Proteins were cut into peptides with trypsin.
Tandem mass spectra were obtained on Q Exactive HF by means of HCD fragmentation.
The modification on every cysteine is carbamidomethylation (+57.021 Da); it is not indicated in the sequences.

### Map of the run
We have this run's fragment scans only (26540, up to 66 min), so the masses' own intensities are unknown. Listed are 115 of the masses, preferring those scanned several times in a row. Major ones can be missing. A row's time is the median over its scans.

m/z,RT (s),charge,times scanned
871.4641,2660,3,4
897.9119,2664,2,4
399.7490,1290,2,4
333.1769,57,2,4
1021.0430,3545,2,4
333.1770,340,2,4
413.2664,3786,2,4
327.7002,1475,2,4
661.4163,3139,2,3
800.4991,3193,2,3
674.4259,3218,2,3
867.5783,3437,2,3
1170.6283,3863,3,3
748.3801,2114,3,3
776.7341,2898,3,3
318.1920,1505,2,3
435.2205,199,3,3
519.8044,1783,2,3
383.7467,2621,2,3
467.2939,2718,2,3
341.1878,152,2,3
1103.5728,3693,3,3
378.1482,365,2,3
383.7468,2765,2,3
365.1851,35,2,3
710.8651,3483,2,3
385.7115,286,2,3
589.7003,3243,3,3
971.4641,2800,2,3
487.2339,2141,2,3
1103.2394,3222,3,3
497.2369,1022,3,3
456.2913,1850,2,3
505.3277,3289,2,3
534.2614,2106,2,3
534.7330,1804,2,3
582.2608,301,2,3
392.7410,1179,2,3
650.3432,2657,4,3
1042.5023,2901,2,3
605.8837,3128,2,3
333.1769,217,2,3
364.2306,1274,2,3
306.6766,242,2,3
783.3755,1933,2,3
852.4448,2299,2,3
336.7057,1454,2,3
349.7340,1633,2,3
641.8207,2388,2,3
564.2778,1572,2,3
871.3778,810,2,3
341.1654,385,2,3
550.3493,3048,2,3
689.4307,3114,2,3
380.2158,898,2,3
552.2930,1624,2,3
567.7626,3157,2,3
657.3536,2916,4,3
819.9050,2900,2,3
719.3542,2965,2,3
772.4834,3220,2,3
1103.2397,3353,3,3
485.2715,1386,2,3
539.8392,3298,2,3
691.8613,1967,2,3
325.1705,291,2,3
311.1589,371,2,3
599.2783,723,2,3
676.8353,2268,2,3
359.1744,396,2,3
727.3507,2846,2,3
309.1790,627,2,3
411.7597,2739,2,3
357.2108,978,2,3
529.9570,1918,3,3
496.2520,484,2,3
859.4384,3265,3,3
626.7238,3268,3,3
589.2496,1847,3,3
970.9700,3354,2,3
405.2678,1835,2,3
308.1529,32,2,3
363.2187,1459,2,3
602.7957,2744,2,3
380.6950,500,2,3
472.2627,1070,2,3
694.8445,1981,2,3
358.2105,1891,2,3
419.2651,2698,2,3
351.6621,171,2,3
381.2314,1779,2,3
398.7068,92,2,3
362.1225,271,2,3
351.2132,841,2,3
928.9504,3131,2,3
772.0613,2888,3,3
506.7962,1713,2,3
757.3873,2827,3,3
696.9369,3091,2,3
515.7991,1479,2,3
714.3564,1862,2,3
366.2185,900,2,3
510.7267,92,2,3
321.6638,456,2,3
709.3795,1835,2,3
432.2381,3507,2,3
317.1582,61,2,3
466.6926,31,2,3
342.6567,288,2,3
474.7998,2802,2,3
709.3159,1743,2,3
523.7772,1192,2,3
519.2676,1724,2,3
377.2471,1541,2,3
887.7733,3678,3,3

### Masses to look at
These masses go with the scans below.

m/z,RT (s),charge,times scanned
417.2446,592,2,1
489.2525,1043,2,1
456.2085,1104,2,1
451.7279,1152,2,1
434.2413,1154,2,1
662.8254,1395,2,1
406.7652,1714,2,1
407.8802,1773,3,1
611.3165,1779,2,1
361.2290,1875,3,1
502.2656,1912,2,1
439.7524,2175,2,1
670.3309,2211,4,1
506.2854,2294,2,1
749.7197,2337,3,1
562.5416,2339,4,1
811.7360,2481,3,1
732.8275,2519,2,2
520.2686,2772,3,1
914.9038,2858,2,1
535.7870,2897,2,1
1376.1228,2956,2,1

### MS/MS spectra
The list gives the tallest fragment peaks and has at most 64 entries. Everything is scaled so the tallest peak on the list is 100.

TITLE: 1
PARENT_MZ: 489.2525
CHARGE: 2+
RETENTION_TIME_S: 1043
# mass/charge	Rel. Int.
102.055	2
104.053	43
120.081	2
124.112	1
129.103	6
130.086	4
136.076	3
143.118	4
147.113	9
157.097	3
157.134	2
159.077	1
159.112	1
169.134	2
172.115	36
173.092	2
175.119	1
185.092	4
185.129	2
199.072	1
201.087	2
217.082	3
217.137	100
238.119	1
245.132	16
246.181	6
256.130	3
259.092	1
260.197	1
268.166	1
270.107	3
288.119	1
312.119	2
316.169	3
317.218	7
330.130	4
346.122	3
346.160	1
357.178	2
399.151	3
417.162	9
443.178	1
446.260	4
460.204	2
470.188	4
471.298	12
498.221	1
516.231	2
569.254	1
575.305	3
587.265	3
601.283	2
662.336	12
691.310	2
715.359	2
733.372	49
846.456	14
Ranking:
1) MLASEEAVK (prob. 0.99)
Ions assigned:
- 147.11: y1
- 246.18: y2
- 317.22: y3
- 446.26: y4
- 575.31: y5
- 662.34: y6
- 733.37: y7
- 846.46: y8
- 245.13: b2
- 316.17: b3
- 129.10: y1-H2O
- 130.09: y1-NH3
- 715.36: y7-H2O
- 217.14: a2
- 157.13: int(LA-CO)
- 159.08: int(AS)
- 173.09: int(EA-CO)
- 185.13: int(LA)
- 199.07: int(SE-H2O)
- 201.09: int(EA)
- 217.08: int(SE)
- 259.09: int(EE)
- 270.11: int(ASE-H2O)
- 288.12: int(ASE)
- 312.12: int(EEA-H2O)
- 330.13: int(EEA)
- 346.12: int(SEE)
- 417.16: int(ASEE)
- 102.06: imm E
- 104.05: imm M

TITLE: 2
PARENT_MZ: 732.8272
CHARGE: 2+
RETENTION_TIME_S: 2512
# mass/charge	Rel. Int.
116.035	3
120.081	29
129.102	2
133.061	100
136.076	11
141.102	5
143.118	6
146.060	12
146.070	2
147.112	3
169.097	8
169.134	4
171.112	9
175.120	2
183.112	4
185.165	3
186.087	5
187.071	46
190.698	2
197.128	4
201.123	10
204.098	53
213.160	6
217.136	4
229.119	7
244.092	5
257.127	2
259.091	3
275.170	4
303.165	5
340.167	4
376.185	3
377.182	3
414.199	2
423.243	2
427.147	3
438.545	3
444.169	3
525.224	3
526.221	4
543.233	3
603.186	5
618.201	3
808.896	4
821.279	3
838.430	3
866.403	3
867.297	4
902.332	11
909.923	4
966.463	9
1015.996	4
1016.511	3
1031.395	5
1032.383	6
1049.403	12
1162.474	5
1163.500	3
Ranking:
1) EVANEEDDFLVAN (prob. 0.99)
Ions assigned:
- 133.06: y1
- 204.10: y2
- 303.17: y3
- 229.12: b2
- 414.20: b4
- 543.23: b5
- 902.33: b8
- 1049.40: b9
- 1162.47: b10
- 116.04: y1-NH3
- 186.09: y2-H2O
- 187.07: y2-NH3
- 525.22: b5-H2O
- 526.22: b5-NH3
- 1031.40: b9-H2O
- 1032.38: b9-NH3
- 201.12: a2
- 143.12: int(VA-CO)
- 171.11: int(VA)
- 185.17: int(LV-CO)
- 213.16: int(LV)
- 244.09: int(NE)
- 259.09: int(EE)
- 376.19: int(DFL)
- 444.17: int(ANEE)
- 120.08: imm F

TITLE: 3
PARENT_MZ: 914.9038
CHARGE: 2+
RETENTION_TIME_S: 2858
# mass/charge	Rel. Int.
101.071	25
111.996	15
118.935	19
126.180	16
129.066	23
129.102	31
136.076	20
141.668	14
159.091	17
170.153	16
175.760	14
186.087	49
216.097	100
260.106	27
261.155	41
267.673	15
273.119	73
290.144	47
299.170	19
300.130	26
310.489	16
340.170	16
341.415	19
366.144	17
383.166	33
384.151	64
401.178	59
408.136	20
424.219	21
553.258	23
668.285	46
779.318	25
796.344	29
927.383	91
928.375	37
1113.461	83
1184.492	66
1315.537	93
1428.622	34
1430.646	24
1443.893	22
Ranking:
1) TNGQIMAWMQDEYNK (prob. 0.99)
Ions assigned:
- 261.16: y2
- 424.22: y3
- 553.26: y4
- 668.29: y5
- 796.34: y6
- 927.38: y7
- 1113.46: y8
- 1184.49: y9
- 1315.54: y10
- 1428.62: y11
- 216.10: b2
- 273.12: b3
- 401.18: b4
- 129.10: y1-H2O
- 779.32: y6-NH3
- 383.17: b4-H2O
- 384.15: b4-NH3
- 186.09: int(GQ)
- 260.11: int(MQ)
- 299.17: int(GQI)
- 300.13: int(NGQ)
- 408.14: int(DEY)
- 101.07: imm Q
- 136.08: imm Y
- 159.09: imm W

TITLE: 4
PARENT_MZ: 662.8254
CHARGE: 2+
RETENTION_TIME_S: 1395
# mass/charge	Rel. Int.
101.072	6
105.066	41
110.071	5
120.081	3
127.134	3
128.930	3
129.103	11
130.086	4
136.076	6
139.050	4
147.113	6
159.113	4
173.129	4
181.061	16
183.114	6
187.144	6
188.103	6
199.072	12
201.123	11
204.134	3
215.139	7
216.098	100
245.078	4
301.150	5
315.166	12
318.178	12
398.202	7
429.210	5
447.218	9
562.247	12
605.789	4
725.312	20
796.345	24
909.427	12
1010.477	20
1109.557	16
Ranking:
1) SQVTLAYDENGK (prob. 0.99)
Ions assigned:
- 147.11: y1
- 204.13: y2
- 318.18: y3
- 447.22: y4
- 562.25: y5
- 725.31: y6
- 796.35: y7
- 909.43: y8
- 1010.48: y9
- 1109.56: y10
- 216.10: b2
- 315.17: b3
- 129.10: y1-H2O
- 130.09: y1-NH3
- 301.15: y3-NH3
- 429.21: y4-H2O
- 199.07: b2-NH3
- 398.20: b4-H2O
- 188.10: a2
- 173.13: int(VT-CO)
- 183.11: int(VT-H2O)
- 187.14: int(TL-CO)
- 201.12: int(VT)
- 215.14: int(TL)
- 245.08: int(DE)
- 101.07: imm Q
- 136.08: imm Y

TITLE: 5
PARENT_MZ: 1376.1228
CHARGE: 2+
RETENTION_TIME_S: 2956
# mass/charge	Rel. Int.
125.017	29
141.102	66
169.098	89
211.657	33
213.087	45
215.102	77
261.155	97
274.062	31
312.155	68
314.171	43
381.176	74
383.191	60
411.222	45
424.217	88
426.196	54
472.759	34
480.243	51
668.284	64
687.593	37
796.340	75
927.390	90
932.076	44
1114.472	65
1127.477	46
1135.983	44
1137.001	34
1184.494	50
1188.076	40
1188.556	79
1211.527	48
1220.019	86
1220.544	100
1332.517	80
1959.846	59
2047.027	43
Compared with scan 3, the neutral mass is about 922.44 Da heavier. Shared peaks include scan 3's y2, y3, y5, y6, y7 and y9.
Ranking:
1) VDVPAPDVNTNGQIM[+15.9949]AWMQDEYNK (prob. 0.90)
Ions assigned:
- 261.16: y2
- 424.22: y3
- 668.28: y5
- 796.34: y6
- 927.39: y7
- 1184.49: y9
- 215.10: b2
- 314.17: b3
- 411.22: b4
- 312.16: int(DVP)
- 381.18: int(PAPD)
- 383.19: int(DVPA)
- 426.20: int(PDVN)
- 480.24: int(PAPDV)

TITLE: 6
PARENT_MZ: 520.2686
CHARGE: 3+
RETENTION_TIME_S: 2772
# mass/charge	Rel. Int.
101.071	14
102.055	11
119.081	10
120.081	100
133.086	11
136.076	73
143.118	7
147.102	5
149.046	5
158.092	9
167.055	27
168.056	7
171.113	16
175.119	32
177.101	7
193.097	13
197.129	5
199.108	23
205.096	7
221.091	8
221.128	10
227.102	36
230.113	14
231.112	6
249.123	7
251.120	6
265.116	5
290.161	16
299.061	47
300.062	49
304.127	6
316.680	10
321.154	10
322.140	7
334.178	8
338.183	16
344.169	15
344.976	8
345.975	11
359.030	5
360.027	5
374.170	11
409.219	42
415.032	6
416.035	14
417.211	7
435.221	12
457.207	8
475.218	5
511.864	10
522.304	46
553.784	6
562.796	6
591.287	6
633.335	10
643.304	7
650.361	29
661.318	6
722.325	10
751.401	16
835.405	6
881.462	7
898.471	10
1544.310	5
Ranking:
1) LGYTPEFTQLAYR (prob. 0.99)
Ions assigned:
- 175.12: y1
- 338.18: y2
- 409.22: y3
- 522.30: y4
- 650.36: y5
- 898.47: y7
- 562.80: y9++
- 171.11: b2
- 334.18: b3
- 435.22: b4
- 661.32: b6
- 158.09: y1-NH3
- 321.15: y2-NH3
- 633.34: y5-NH3
- 553.78: y9-H2O++
- 417.21: b4-H2O
- 643.30: b6-H2O
- 143.12: a2
- 193.10: int(GY-CO)
- 199.11: int(TP)
- 221.09: int(GY)
- 221.13: int(FT-CO)
- 227.10: int(PE)
- 230.11: int(TQ)
- 231.11: int(FT-H2O)
- 249.12: int(FT)
- 265.12: int(YT)
- 304.13: int(GYT-H2O)
- 322.14: int(GYT)
- 374.17: int(PEF)
- 475.22: int(TPEF)
- 101.07: imm Q
- 102.06: imm E
- 120.08: imm F
- 136.08: imm Y

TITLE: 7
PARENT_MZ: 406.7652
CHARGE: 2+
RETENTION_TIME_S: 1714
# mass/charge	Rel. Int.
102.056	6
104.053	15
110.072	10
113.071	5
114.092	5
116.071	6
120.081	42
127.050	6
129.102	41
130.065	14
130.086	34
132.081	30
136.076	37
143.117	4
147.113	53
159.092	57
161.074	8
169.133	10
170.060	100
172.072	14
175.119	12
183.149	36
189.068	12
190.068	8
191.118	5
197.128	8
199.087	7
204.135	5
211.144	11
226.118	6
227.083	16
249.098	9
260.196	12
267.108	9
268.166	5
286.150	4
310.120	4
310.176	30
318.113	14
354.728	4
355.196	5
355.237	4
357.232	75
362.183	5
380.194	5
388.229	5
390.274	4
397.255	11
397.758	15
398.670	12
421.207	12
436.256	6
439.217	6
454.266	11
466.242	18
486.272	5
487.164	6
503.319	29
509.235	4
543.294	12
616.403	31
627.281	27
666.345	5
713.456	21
Ranking:
1) VPLGSVIK (prob. 0.90)
Ions assigned:
- 147.11: y1
- 260.20: y2
- 503.32: y5
- 616.40: y6
- 713.46: y7
- 357.23: y7++
- 197.13: b2
- 454.27: b5
- 129.10: y1-H2O
- 130.09: y1-NH3
- 436.26: b5-H2O
- 169.13: a2
- 397.76: prec-H2O++
- 268.17: int(PLG)
- 355.20: int(PLGS)

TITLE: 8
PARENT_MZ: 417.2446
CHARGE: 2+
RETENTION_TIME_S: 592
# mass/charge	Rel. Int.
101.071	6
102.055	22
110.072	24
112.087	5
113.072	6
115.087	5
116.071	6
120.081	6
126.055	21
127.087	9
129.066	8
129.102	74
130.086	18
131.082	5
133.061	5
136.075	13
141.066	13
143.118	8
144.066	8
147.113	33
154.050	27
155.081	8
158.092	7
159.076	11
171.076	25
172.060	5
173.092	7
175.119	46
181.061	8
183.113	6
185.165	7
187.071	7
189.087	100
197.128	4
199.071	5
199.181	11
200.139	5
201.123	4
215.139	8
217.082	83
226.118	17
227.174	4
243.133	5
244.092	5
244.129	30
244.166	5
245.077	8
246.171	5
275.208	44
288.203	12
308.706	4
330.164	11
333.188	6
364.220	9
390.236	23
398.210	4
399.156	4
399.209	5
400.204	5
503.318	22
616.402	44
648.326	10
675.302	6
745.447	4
Ranking:
1) SELIDKK at M+1 (prob. 0.99)
Ions assigned:
- 147.11: y1
- 275.21: y2
- 390.24: y3
- 503.32: y4
- 616.40: y5
- 308.71: y5++
- 745.45: y6
- 217.08: b2
- 330.16: b3
- 129.10: y1-H2O
- 130.09: y1-NH3
- 364.22: y6-H2O++
- 199.07: b2-H2O
- 189.09: a2
- 199.18: int(LI-CO)
- 215.14: int(EL-CO)
- 227.17: int(LI)
- 243.13: int(EL)
- 244.13: int(DK)
- 102.06: imm E

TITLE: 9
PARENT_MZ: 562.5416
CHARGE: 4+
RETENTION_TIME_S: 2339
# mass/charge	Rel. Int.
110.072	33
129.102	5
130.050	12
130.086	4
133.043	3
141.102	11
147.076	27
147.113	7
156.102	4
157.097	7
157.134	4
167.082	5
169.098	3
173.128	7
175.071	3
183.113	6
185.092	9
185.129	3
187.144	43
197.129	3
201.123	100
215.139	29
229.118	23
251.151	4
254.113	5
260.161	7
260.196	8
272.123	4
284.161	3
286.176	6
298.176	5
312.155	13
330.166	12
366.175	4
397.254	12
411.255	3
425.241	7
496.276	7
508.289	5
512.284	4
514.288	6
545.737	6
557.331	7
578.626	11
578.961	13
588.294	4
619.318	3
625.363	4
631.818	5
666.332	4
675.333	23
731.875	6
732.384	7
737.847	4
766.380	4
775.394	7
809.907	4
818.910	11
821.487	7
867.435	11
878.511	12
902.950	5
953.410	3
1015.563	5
Ranking:
1) DLTLAPSSLSSCHGPVIDHIK (prob. 0.99)
Ions assigned:
- 147.11: y1
- 260.20: y2
- 397.25: y3
- 512.28: y4
- 625.36: y5
- 821.49: y7
- 878.51: y8
- 1015.56: y9
- 508.29: y9++
- 588.29: y10++
- 631.82: y11++
- 675.33: y12++
- 731.88: y13++
- 775.39: y14++
- 818.91: y15++
- 867.44: y16++
- 578.63: y16+++
- 902.95: y17++
- 229.12: b2
- 330.17: b3
- 514.29: b5
- 129.10: y1-H2O
- 130.09: y1-NH3
- 666.33: y12-H2O++
- 766.38: y14-H2O++
- 809.91: y15-H2O++
- 312.16: b3-H2O
- 425.24: b4-H2O
- 496.28: b5-H2O
- 201.12: a2
- 141.10: int(AP-CO)
- 147.08: int(SS-CO)
- 157.10: int(PS-CO)
- 157.13: int(LA-CO)
- 167.08: int(PS-H2O)
- 169.10: int(AP)
- 175.07: int(SS)
- 185.09: int(PS)
- 185.13: int(LA)
- 187.14: int(LT-CO)
- 197.13: int(PV)
- 215.14: int(LT)
- 251.15: int(HI)
- 254.11: int(PSS-H2O)
- 272.12: int(PSS)
- 286.18: int(TLA)
- 366.18: int(IDH)
- 110.07: imm H
- 133.04: imm C(cam)
- 578.96: y16+++ M+1

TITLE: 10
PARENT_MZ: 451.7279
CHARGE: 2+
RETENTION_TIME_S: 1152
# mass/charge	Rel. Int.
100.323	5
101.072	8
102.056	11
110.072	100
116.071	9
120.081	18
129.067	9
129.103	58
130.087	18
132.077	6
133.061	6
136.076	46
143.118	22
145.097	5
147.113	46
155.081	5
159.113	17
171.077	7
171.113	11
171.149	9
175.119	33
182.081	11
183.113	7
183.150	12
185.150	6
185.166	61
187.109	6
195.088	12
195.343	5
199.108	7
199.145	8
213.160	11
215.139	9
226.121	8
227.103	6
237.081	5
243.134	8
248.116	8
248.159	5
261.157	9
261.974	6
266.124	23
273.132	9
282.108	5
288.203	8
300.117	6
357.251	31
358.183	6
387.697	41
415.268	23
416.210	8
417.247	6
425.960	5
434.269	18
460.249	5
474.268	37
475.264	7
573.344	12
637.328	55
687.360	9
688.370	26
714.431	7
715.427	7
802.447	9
Ranking: unassigned

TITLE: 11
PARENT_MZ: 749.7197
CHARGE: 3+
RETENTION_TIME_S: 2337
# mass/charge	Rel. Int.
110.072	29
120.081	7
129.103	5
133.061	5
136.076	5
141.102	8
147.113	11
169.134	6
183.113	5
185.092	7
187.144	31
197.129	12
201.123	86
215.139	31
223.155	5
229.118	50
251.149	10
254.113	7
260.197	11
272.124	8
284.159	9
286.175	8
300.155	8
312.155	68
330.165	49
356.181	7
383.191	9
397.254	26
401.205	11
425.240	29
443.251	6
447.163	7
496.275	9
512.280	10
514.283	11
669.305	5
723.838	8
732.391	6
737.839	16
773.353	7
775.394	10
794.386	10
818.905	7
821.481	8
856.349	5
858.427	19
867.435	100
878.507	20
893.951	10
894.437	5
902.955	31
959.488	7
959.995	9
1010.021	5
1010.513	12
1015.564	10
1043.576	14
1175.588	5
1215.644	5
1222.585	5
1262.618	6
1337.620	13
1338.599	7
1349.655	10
Same neutral mass as scan 9, in a different charge state and at about the same time. Shared peaks include scan 9's y4, y7, y8, y9, y14++, y15++, y16++ and y17++.
Ranking:
1) DLTLAPSSLSSCHGPVIDHIK (prob. 0.99)
Ions assigned:
- 147.11: y1
- 260.20: y2
- 397.25: y3
- 512.28: y4
- 821.48: y7
- 878.51: y8
- 1015.56: y9
- 1175.59: y10
- 1262.62: y11
- 1349.66: y12
- 775.39: y14++
- 818.91: y15++
- 867.44: y16++
- 902.96: y17++
- 959.49: y18++
- 1010.02: y19++
- 229.12: b2
- 330.17: b3
- 443.25: b4
- 514.28: b5
- 129.10: y1-H2O
- 858.43: y16-H2O++
- 893.95: y17-H2O++
- 894.44: y17-NH3++
- 312.16: b3-H2O
- 425.24: b4-H2O
- 496.28: b5-H2O
- 201.12: a2
- 169.13: int(PV-CO)
- 185.09: int(PS)
- 187.14: int(LT-CO)
- 197.13: int(PV)
- 215.14: int(LT)
- 223.16: int(HI-CO)
- 251.15: int(HI)
- 254.11: int(PSS-H2O)
- 272.12: int(PSS)
- 286.18: int(TLA)
- 110.07: imm H
- 960.00: y18++ M+1

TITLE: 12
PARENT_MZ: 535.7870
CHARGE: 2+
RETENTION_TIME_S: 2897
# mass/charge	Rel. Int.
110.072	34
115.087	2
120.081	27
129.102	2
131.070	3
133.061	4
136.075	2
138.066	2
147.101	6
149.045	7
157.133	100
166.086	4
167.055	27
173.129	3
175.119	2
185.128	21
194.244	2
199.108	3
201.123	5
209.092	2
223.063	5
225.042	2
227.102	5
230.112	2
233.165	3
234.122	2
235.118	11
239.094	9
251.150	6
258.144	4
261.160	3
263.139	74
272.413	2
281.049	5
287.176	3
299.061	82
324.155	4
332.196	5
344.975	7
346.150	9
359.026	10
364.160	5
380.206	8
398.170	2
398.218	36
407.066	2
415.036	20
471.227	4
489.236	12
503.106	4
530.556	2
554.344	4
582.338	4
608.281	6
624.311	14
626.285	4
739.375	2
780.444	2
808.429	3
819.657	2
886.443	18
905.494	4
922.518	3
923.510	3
Ranking:
1) AIFLHPEPF (prob. 0.99)
Ions assigned:
- 166.09: y1
- 263.14: y2
- 489.24: y4
- 626.29: y5
- 739.38: y6
- 886.44: y7
- 185.13: b2
- 332.20: b3
- 582.34: b5
- 808.43: b7
- 905.49: b8
- 471.23: y4-H2O
- 608.28: y5-H2O
- 157.13: a2
- 554.34: a5
- 199.11: int(PE-CO)
- 209.09: int(PE-H2O)
- 227.10: int(PE)
- 233.17: int(IF-CO)
- 235.12: int(HP)
- 251.15: int(LH)
- 261.16: int(IF)
- 324.16: int(PEP)
- 346.15: int(HPE-H2O)
- 364.16: int(HPE)
- 398.22: int(FLH)
- 110.07: imm H
- 120.08: imm F

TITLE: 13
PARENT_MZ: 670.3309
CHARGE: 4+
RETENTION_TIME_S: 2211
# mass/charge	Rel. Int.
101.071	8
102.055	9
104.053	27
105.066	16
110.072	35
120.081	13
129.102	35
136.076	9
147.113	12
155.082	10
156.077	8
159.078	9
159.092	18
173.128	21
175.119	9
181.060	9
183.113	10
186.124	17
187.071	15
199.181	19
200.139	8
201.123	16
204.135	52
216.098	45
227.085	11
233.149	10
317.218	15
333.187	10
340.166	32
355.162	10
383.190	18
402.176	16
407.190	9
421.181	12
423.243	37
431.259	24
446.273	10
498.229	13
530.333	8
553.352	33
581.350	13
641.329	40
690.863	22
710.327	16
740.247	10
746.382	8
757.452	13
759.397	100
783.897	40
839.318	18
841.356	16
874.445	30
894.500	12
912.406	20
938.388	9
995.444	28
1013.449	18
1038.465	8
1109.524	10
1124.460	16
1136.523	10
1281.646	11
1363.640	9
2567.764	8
Ranking:
1) LIHGECMATVGEVGNSEHNLVNIGK (prob. 0.99)
Ions assigned:
- 147.11: y1
- 204.14: y2
- 317.22: y3
- 431.26: y4
- 530.33: y5
- 757.45: y7
- 894.50: y8
- 1281.65: y12
- 641.33: y12++
- 690.86: y13++
- 783.90: y15++
- 710.33: b6
- 841.36: b7
- 421.18: b7++
- 912.41: b8
- 1013.45: b9
- 129.10: y1-H2O
- 186.12: y2-H2O
- 746.38: y14-H2O++
- 995.44: b9-H2O
- 498.23: b9-H2O++
- 199.18: a2
- 102.06: imm E
- 104.05: imm M
- 110.07: imm H

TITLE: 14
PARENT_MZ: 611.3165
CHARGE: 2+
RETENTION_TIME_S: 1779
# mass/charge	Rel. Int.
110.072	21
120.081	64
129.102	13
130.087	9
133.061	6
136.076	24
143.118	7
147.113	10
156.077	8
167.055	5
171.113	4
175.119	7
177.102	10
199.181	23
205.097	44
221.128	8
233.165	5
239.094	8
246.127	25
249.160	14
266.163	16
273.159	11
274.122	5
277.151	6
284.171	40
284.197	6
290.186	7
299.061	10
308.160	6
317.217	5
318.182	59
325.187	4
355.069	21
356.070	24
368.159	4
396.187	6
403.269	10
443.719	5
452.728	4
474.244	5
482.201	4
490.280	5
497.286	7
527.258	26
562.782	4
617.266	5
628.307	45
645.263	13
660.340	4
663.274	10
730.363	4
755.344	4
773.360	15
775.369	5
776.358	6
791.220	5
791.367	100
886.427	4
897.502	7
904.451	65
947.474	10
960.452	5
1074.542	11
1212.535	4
Ranking:
1) FGIIYTGGEHK (prob. 0.99)
Ions assigned:
- 147.11: y1
- 284.17: y2
- 527.26: y5
- 628.31: y6
- 791.37: y7
- 396.19: y7++
- 904.45: y8
- 452.73: y8++
- 205.10: b2
- 318.18: b3
- 129.10: y1-H2O
- 130.09: y1-NH3
- 266.16: y2-H2O
- 773.36: y7-H2O
- 443.72: y8-H2O++
- 177.10: a2
- 290.19: a3
- 143.12: int(GI-CO)
- 171.11: int(GI)
- 284.20: int(GII)
- 110.07: imm H
- 120.08: imm F
- 136.08: imm Y

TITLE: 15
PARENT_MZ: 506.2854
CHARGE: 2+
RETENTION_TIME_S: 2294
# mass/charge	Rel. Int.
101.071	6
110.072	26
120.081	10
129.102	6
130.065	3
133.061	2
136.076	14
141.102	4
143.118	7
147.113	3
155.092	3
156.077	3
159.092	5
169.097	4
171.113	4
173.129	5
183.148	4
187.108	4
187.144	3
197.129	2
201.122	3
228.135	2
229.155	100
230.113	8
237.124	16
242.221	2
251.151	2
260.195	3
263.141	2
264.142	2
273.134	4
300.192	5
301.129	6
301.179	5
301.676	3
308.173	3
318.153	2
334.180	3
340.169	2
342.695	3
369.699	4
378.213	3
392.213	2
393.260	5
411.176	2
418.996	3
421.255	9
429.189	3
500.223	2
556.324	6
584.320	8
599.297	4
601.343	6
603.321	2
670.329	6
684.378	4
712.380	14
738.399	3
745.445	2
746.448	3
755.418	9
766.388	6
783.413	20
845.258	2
Ranking:
1) LGLHYQAPL (prob. 0.95)
Ions assigned:
- 229.16: y2
- 300.19: y3
- 171.11: b2
- 421.26: b4
- 584.32: b5
- 712.38: b6
- 783.41: b7
- 392.21: b7++
- 766.39: b7-NH3
- 143.12: a2
- 393.26: a4
- 556.32: a5
- 684.38: a6
- 755.42: a7
- 141.10: int(AP-CO)
- 169.10: int(AP)
- 251.15: int(LH)
- 273.13: int(HY-CO)
- 301.13: int(HY)
- 308.17: int(GLH)
- 429.19: int(HYQ)
- 500.22: int(HYQA)
- 101.07: imm Q
- 110.07: imm H
- 136.08: imm Y

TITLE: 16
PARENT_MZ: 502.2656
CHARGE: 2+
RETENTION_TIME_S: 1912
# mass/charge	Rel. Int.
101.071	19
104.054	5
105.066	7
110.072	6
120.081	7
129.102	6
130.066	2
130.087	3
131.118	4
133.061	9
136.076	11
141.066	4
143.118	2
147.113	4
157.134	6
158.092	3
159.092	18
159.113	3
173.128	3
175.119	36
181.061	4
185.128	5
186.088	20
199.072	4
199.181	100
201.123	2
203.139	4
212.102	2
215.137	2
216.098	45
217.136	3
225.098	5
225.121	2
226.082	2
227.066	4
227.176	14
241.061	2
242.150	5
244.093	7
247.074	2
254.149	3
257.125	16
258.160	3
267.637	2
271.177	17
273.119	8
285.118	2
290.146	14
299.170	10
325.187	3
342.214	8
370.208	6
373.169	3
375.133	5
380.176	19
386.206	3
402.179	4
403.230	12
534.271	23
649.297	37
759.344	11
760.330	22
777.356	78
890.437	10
Ranking:
1) LIQDMIDR (prob. 0.99)
Ions assigned:
- 175.12: y1
- 290.15: y2
- 403.23: y3
- 534.27: y4
- 267.64: y4++
- 649.30: y5
- 777.36: y6
- 890.44: y7
- 227.18: b2
- 158.09: y1-NH3
- 273.12: y2-NH3
- 386.21: y3-NH3
- 759.34: y6-H2O
- 760.33: y6-NH3
- 380.18: y6-H2O++
- 199.18: a2
- 216.10: int(QD-CO)
- 242.15: int(IQ)
- 244.09: int(QD)
- 247.07: int(DM)
- 375.13: int(QDM)
- 101.07: imm Q
- 104.05: imm M

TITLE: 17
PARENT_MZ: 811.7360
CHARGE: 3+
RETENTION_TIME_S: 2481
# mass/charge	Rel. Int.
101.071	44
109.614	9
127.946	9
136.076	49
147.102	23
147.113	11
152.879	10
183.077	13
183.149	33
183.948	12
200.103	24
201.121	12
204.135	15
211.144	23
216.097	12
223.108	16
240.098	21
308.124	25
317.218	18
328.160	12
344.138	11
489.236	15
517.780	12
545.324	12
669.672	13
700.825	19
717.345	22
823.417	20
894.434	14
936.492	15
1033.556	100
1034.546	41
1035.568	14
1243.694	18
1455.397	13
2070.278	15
Ranking:
1) AQQIHSQTSQQYPLYDLDLGK (prob. 0.98)
Ions assigned:
- 147.11: y1
- 204.14: y2
- 317.22: y3
- 545.32: y5
- 823.42: y7
- 936.49: y8
- 1033.56: y9
- 200.10: b2
- 328.16: b3
- 894.43: b8
- 700.83: b12++
- 183.08: b2-NH3
- 183.15: int(PL-CO)
- 211.14: int(PL)
- 216.10: int(SQ)
- 489.24: int(PLYD)
- 717.35: int(PLYDLD)
- 101.07: imm Q
- 136.08: imm Y

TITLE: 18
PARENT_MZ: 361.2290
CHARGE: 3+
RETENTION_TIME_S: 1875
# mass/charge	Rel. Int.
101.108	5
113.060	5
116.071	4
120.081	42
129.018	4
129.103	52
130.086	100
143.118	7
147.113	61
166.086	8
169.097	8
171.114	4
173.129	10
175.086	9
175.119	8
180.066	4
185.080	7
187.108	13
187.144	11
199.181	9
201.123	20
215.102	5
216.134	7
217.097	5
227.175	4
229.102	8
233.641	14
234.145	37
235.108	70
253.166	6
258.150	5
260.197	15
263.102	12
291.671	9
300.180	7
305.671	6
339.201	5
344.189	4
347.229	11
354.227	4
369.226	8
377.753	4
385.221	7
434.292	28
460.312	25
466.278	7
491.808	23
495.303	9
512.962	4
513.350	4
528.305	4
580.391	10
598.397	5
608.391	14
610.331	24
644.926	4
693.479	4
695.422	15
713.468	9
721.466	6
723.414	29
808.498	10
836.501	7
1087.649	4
Ranking:
1) VDIRPQLLK (prob. 0.98)
Ions assigned:
- 147.11: y1
- 260.20: y2
- 187.14: y3++
- 598.40: y5
- 377.75: y6++
- 434.29: y7++
- 491.81: y8++
- 215.10: b2
- 129.10: y1-H2O
- 130.09: y1-NH3
- 466.28: b4-H2O
- 233.64: b4-H2O++
- 187.11: a2
- 339.20: int(PQL)
- 385.22: int(DIR)
- 495.30: int(IRPQ)
- 101.11: imm K

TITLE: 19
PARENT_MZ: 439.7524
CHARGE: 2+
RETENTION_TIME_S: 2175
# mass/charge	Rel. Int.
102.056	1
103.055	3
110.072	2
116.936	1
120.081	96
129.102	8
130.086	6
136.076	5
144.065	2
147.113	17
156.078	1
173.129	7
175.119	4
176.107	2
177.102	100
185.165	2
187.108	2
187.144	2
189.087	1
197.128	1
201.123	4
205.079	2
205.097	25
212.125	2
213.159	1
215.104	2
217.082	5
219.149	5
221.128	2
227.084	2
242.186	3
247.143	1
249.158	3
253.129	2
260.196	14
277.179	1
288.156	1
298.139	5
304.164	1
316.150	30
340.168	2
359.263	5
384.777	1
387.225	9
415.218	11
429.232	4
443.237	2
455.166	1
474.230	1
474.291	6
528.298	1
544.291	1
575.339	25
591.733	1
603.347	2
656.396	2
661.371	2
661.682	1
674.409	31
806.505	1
Ranking:
1) GFVTDVIK (prob. 0.99)
Ions assigned:
- 147.11: y1
- 260.20: y2
- 359.26: y3
- 474.29: y4
- 575.34: y5
- 674.41: y6
- 205.10: b2
- 304.16: b3
- 129.10: y1-H2O
- 130.09: y1-NH3
- 242.19: y2-H2O
- 656.40: y6-H2O
- 177.10: a2
- 173.13: int(VT-CO)
- 185.17: int(VI-CO)
- 187.11: int(DV-CO)
- 189.09: int(TD-CO)
- 201.12: int(VT)
- 213.16: int(VI)
- 215.10: int(DV)
- 217.08: int(TD)
- 219.15: int(FV-CO)
- 247.14: int(FV)
- 298.14: int(VTD-H2O)
- 316.15: int(VTD)
- 415.22: int(VTDV)
- 429.23: int(TDVI)
- 120.08: imm F

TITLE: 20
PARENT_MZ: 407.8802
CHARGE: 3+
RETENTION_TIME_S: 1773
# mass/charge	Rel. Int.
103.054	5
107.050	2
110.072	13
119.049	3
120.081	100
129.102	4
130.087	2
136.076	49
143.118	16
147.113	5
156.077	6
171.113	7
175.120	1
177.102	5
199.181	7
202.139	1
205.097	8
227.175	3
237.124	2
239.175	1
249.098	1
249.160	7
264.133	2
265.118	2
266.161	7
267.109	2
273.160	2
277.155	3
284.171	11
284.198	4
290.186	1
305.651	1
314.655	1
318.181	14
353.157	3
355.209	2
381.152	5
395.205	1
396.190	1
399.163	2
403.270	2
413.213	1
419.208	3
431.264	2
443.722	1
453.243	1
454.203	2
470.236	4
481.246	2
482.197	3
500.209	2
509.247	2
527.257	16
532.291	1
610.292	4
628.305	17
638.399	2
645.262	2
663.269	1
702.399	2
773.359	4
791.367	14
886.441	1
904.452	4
The same neutral mass as scan 14, in a different charge state and at about the same time. The peaks in common include that scan's b3, y1, y2, y5, y6, y7, y7++ and y8.
Ranking:
1) FGIIYTGGEHK (prob. 0.99)
Ions assigned:
- 147.11: y1
- 284.17: y2
- 413.21: y3
- 470.24: y4
- 527.26: y5
- 264.13: y5++
- 628.31: y6
- 314.66: y6++
- 791.37: y7
- 396.19: y7++
- 904.45: y8
- 205.10: b2
- 318.18: b3
- 431.26: b4
- 129.10: y1-H2O
- 130.09: y1-NH3
- 266.16: y2-H2O
- 395.21: y3-H2O
- 509.25: y5-H2O
- 610.29: y6-H2O
- 305.65: y6-H2O++
- 773.36: y7-H2O
- 886.44: y8-H2O
- 443.72: y8-H2O++
- 177.10: a2
- 290.19: a3
- 403.27: a4
- 143.12: int(GI-CO)
- 171.11: int(GI)
- 199.18: int(II-CO)
- 227.18: int(II)
- 237.12: int(YT-CO)
- 249.10: int(EH-H2O)
- 249.16: int(IY-CO)
- 265.12: int(YT)
- 267.11: int(EH)
- 277.16: int(IY)
- 284.20: int(GII)
- 381.15: int(GGEH)
- 110.07: imm H
- 120.08: imm F
- 136.08: imm Y

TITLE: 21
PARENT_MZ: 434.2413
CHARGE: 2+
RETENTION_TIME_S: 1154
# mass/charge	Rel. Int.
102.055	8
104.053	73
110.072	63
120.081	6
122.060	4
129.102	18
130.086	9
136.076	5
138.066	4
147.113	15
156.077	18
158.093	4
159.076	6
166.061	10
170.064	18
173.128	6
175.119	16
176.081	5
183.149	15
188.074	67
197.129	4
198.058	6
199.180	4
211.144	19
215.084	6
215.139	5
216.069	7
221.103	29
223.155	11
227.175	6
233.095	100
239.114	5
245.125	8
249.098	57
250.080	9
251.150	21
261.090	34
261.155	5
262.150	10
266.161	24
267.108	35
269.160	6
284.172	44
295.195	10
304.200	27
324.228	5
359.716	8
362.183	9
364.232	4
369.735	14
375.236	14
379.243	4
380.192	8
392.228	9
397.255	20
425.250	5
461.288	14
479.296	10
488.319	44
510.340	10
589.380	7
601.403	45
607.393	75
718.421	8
Ranking:
1) MEPLLHK (prob. 0.98)
Ions assigned:
- 147.11: y1
- 284.17: y2
- 397.26: y3
- 510.34: y4
- 607.39: y5
- 304.20: y5++
- 261.09: b2
- 129.10: y1-H2O
- 130.09: y1-NH3
- 266.16: y2-H2O
- 379.24: y3-H2O
- 718.42: y6-H2O
- 359.72: y6-H2O++
- 233.10: a2
- 183.15: int(PL-CO)
- 199.18: int(LL-CO)
- 211.14: int(PL)
- 223.16: int(LH-CO)
- 227.18: int(LL)
- 251.15: int(LH)
- 324.23: int(PLL)
- 364.23: int(LLH)
- 461.29: int(PLLH)
- 102.06: imm E
- 104.05: imm M
- 110.07: imm H

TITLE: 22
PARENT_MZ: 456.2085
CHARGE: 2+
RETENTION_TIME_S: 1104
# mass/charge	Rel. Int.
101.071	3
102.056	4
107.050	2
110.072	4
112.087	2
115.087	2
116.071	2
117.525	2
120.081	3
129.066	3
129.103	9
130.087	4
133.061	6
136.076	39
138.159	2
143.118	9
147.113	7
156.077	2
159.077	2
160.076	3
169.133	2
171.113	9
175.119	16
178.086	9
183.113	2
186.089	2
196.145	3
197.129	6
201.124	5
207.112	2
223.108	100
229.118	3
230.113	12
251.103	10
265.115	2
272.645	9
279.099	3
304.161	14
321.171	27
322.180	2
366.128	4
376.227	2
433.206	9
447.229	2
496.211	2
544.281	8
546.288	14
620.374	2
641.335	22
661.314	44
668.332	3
Ranking:
1) SYDIEER (prob. 0.95)
Ions assigned:
- 175.12: y1
- 304.16: y2
- 433.21: y3
- 546.29: y4
- 661.31: y5
- 251.10: b2
- 366.13: b3
- 223.11: a2
- 201.12: int(DI-CO)
- 229.12: int(DI)
- 279.10: int(YD)
- 102.06: imm E
- 112.09: imm R-NH3
- 136.08: imm Y

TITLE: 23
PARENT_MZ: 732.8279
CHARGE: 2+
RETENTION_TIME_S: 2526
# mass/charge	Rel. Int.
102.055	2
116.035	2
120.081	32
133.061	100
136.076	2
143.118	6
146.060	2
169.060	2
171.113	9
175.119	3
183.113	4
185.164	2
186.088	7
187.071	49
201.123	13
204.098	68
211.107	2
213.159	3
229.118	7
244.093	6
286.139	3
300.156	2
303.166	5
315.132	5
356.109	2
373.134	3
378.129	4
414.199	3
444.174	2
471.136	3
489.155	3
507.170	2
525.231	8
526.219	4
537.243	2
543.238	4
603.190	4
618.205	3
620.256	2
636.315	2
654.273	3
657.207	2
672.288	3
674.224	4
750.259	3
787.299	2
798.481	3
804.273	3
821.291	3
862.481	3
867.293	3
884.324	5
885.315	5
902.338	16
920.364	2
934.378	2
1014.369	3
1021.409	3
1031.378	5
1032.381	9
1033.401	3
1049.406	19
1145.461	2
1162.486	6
The same precursor as scan 2 and at about the same time. Recurring here: scan 2's b4, b5, b8, b9, b10, y1, y2 and y3.
Ranking:
1) EVANEEDDFLVAN (prob. 0.99)
Ions assigned:
- 133.06: y1
- 204.10: y2
- 303.17: y3
- 229.12: b2
- 300.16: b3
- 414.20: b4
- 543.24: b5
- 672.29: b6
- 787.30: b7
- 902.34: b8
- 1049.41: b9
- 1162.49: b10
- 116.04: y1-NH3
- 186.09: y2-H2O
- 187.07: y2-NH3
- 286.14: y3-NH3
- 211.11: b2-H2O
- 525.23: b5-H2O
- 526.22: b5-NH3
- 654.27: b6-H2O
- 884.32: b8-H2O
- 885.32: b8-NH3
- 1032.38: b9-NH3
- 1145.46: b10-NH3
- 102.06: a1
- 201.12: a2
- 1021.41: a9
- 143.12: int(VA-CO)
- 171.11: int(VA)
- 185.16: int(LV-CO)
- 213.16: int(LV)
- 244.09: int(NE)
- 315.13: int(ANE)
- 373.13: int(NEE)
- 378.13: int(DDF)
- 444.17: int(ANEE)
- 507.17: int(EDDF)
- 120.08: imm F

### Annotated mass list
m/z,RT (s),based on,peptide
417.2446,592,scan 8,SELIDKK at M+1
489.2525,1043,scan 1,MLASEEAVK
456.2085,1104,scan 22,SYDIEER
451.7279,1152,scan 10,unassigned
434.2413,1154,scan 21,MEPLLHK
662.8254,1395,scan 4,SQVTLAYDENGK
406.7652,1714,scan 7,VPLGSVIK
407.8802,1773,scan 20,FGIIYTGGEHK
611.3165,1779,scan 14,FGIIYTGGEHK
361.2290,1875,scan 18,VDIRPQLLK
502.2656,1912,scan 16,LIQDMIDR
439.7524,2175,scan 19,GFVTDVIK
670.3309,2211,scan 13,LIHGECMATVGEVGNSEHNLVNIGK
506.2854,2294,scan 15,LGLHYQAPL
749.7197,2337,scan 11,DLTLAPSSLSSCHGPVIDHIK
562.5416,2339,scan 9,DLTLAPSSLSSCHGPVIDHIK
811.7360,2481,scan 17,AQQIHSQTSQQYPLYDLDLGK
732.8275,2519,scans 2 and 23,EVANEEDDFLVAN
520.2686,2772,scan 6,LGYTPEFTQLAYR
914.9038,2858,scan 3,TNGQIMAWMQDEYNK
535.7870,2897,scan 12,AIFLHPEPF
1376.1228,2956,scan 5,VDVPAPDVNTNGQIM[+15.9949]AWMQDEYNK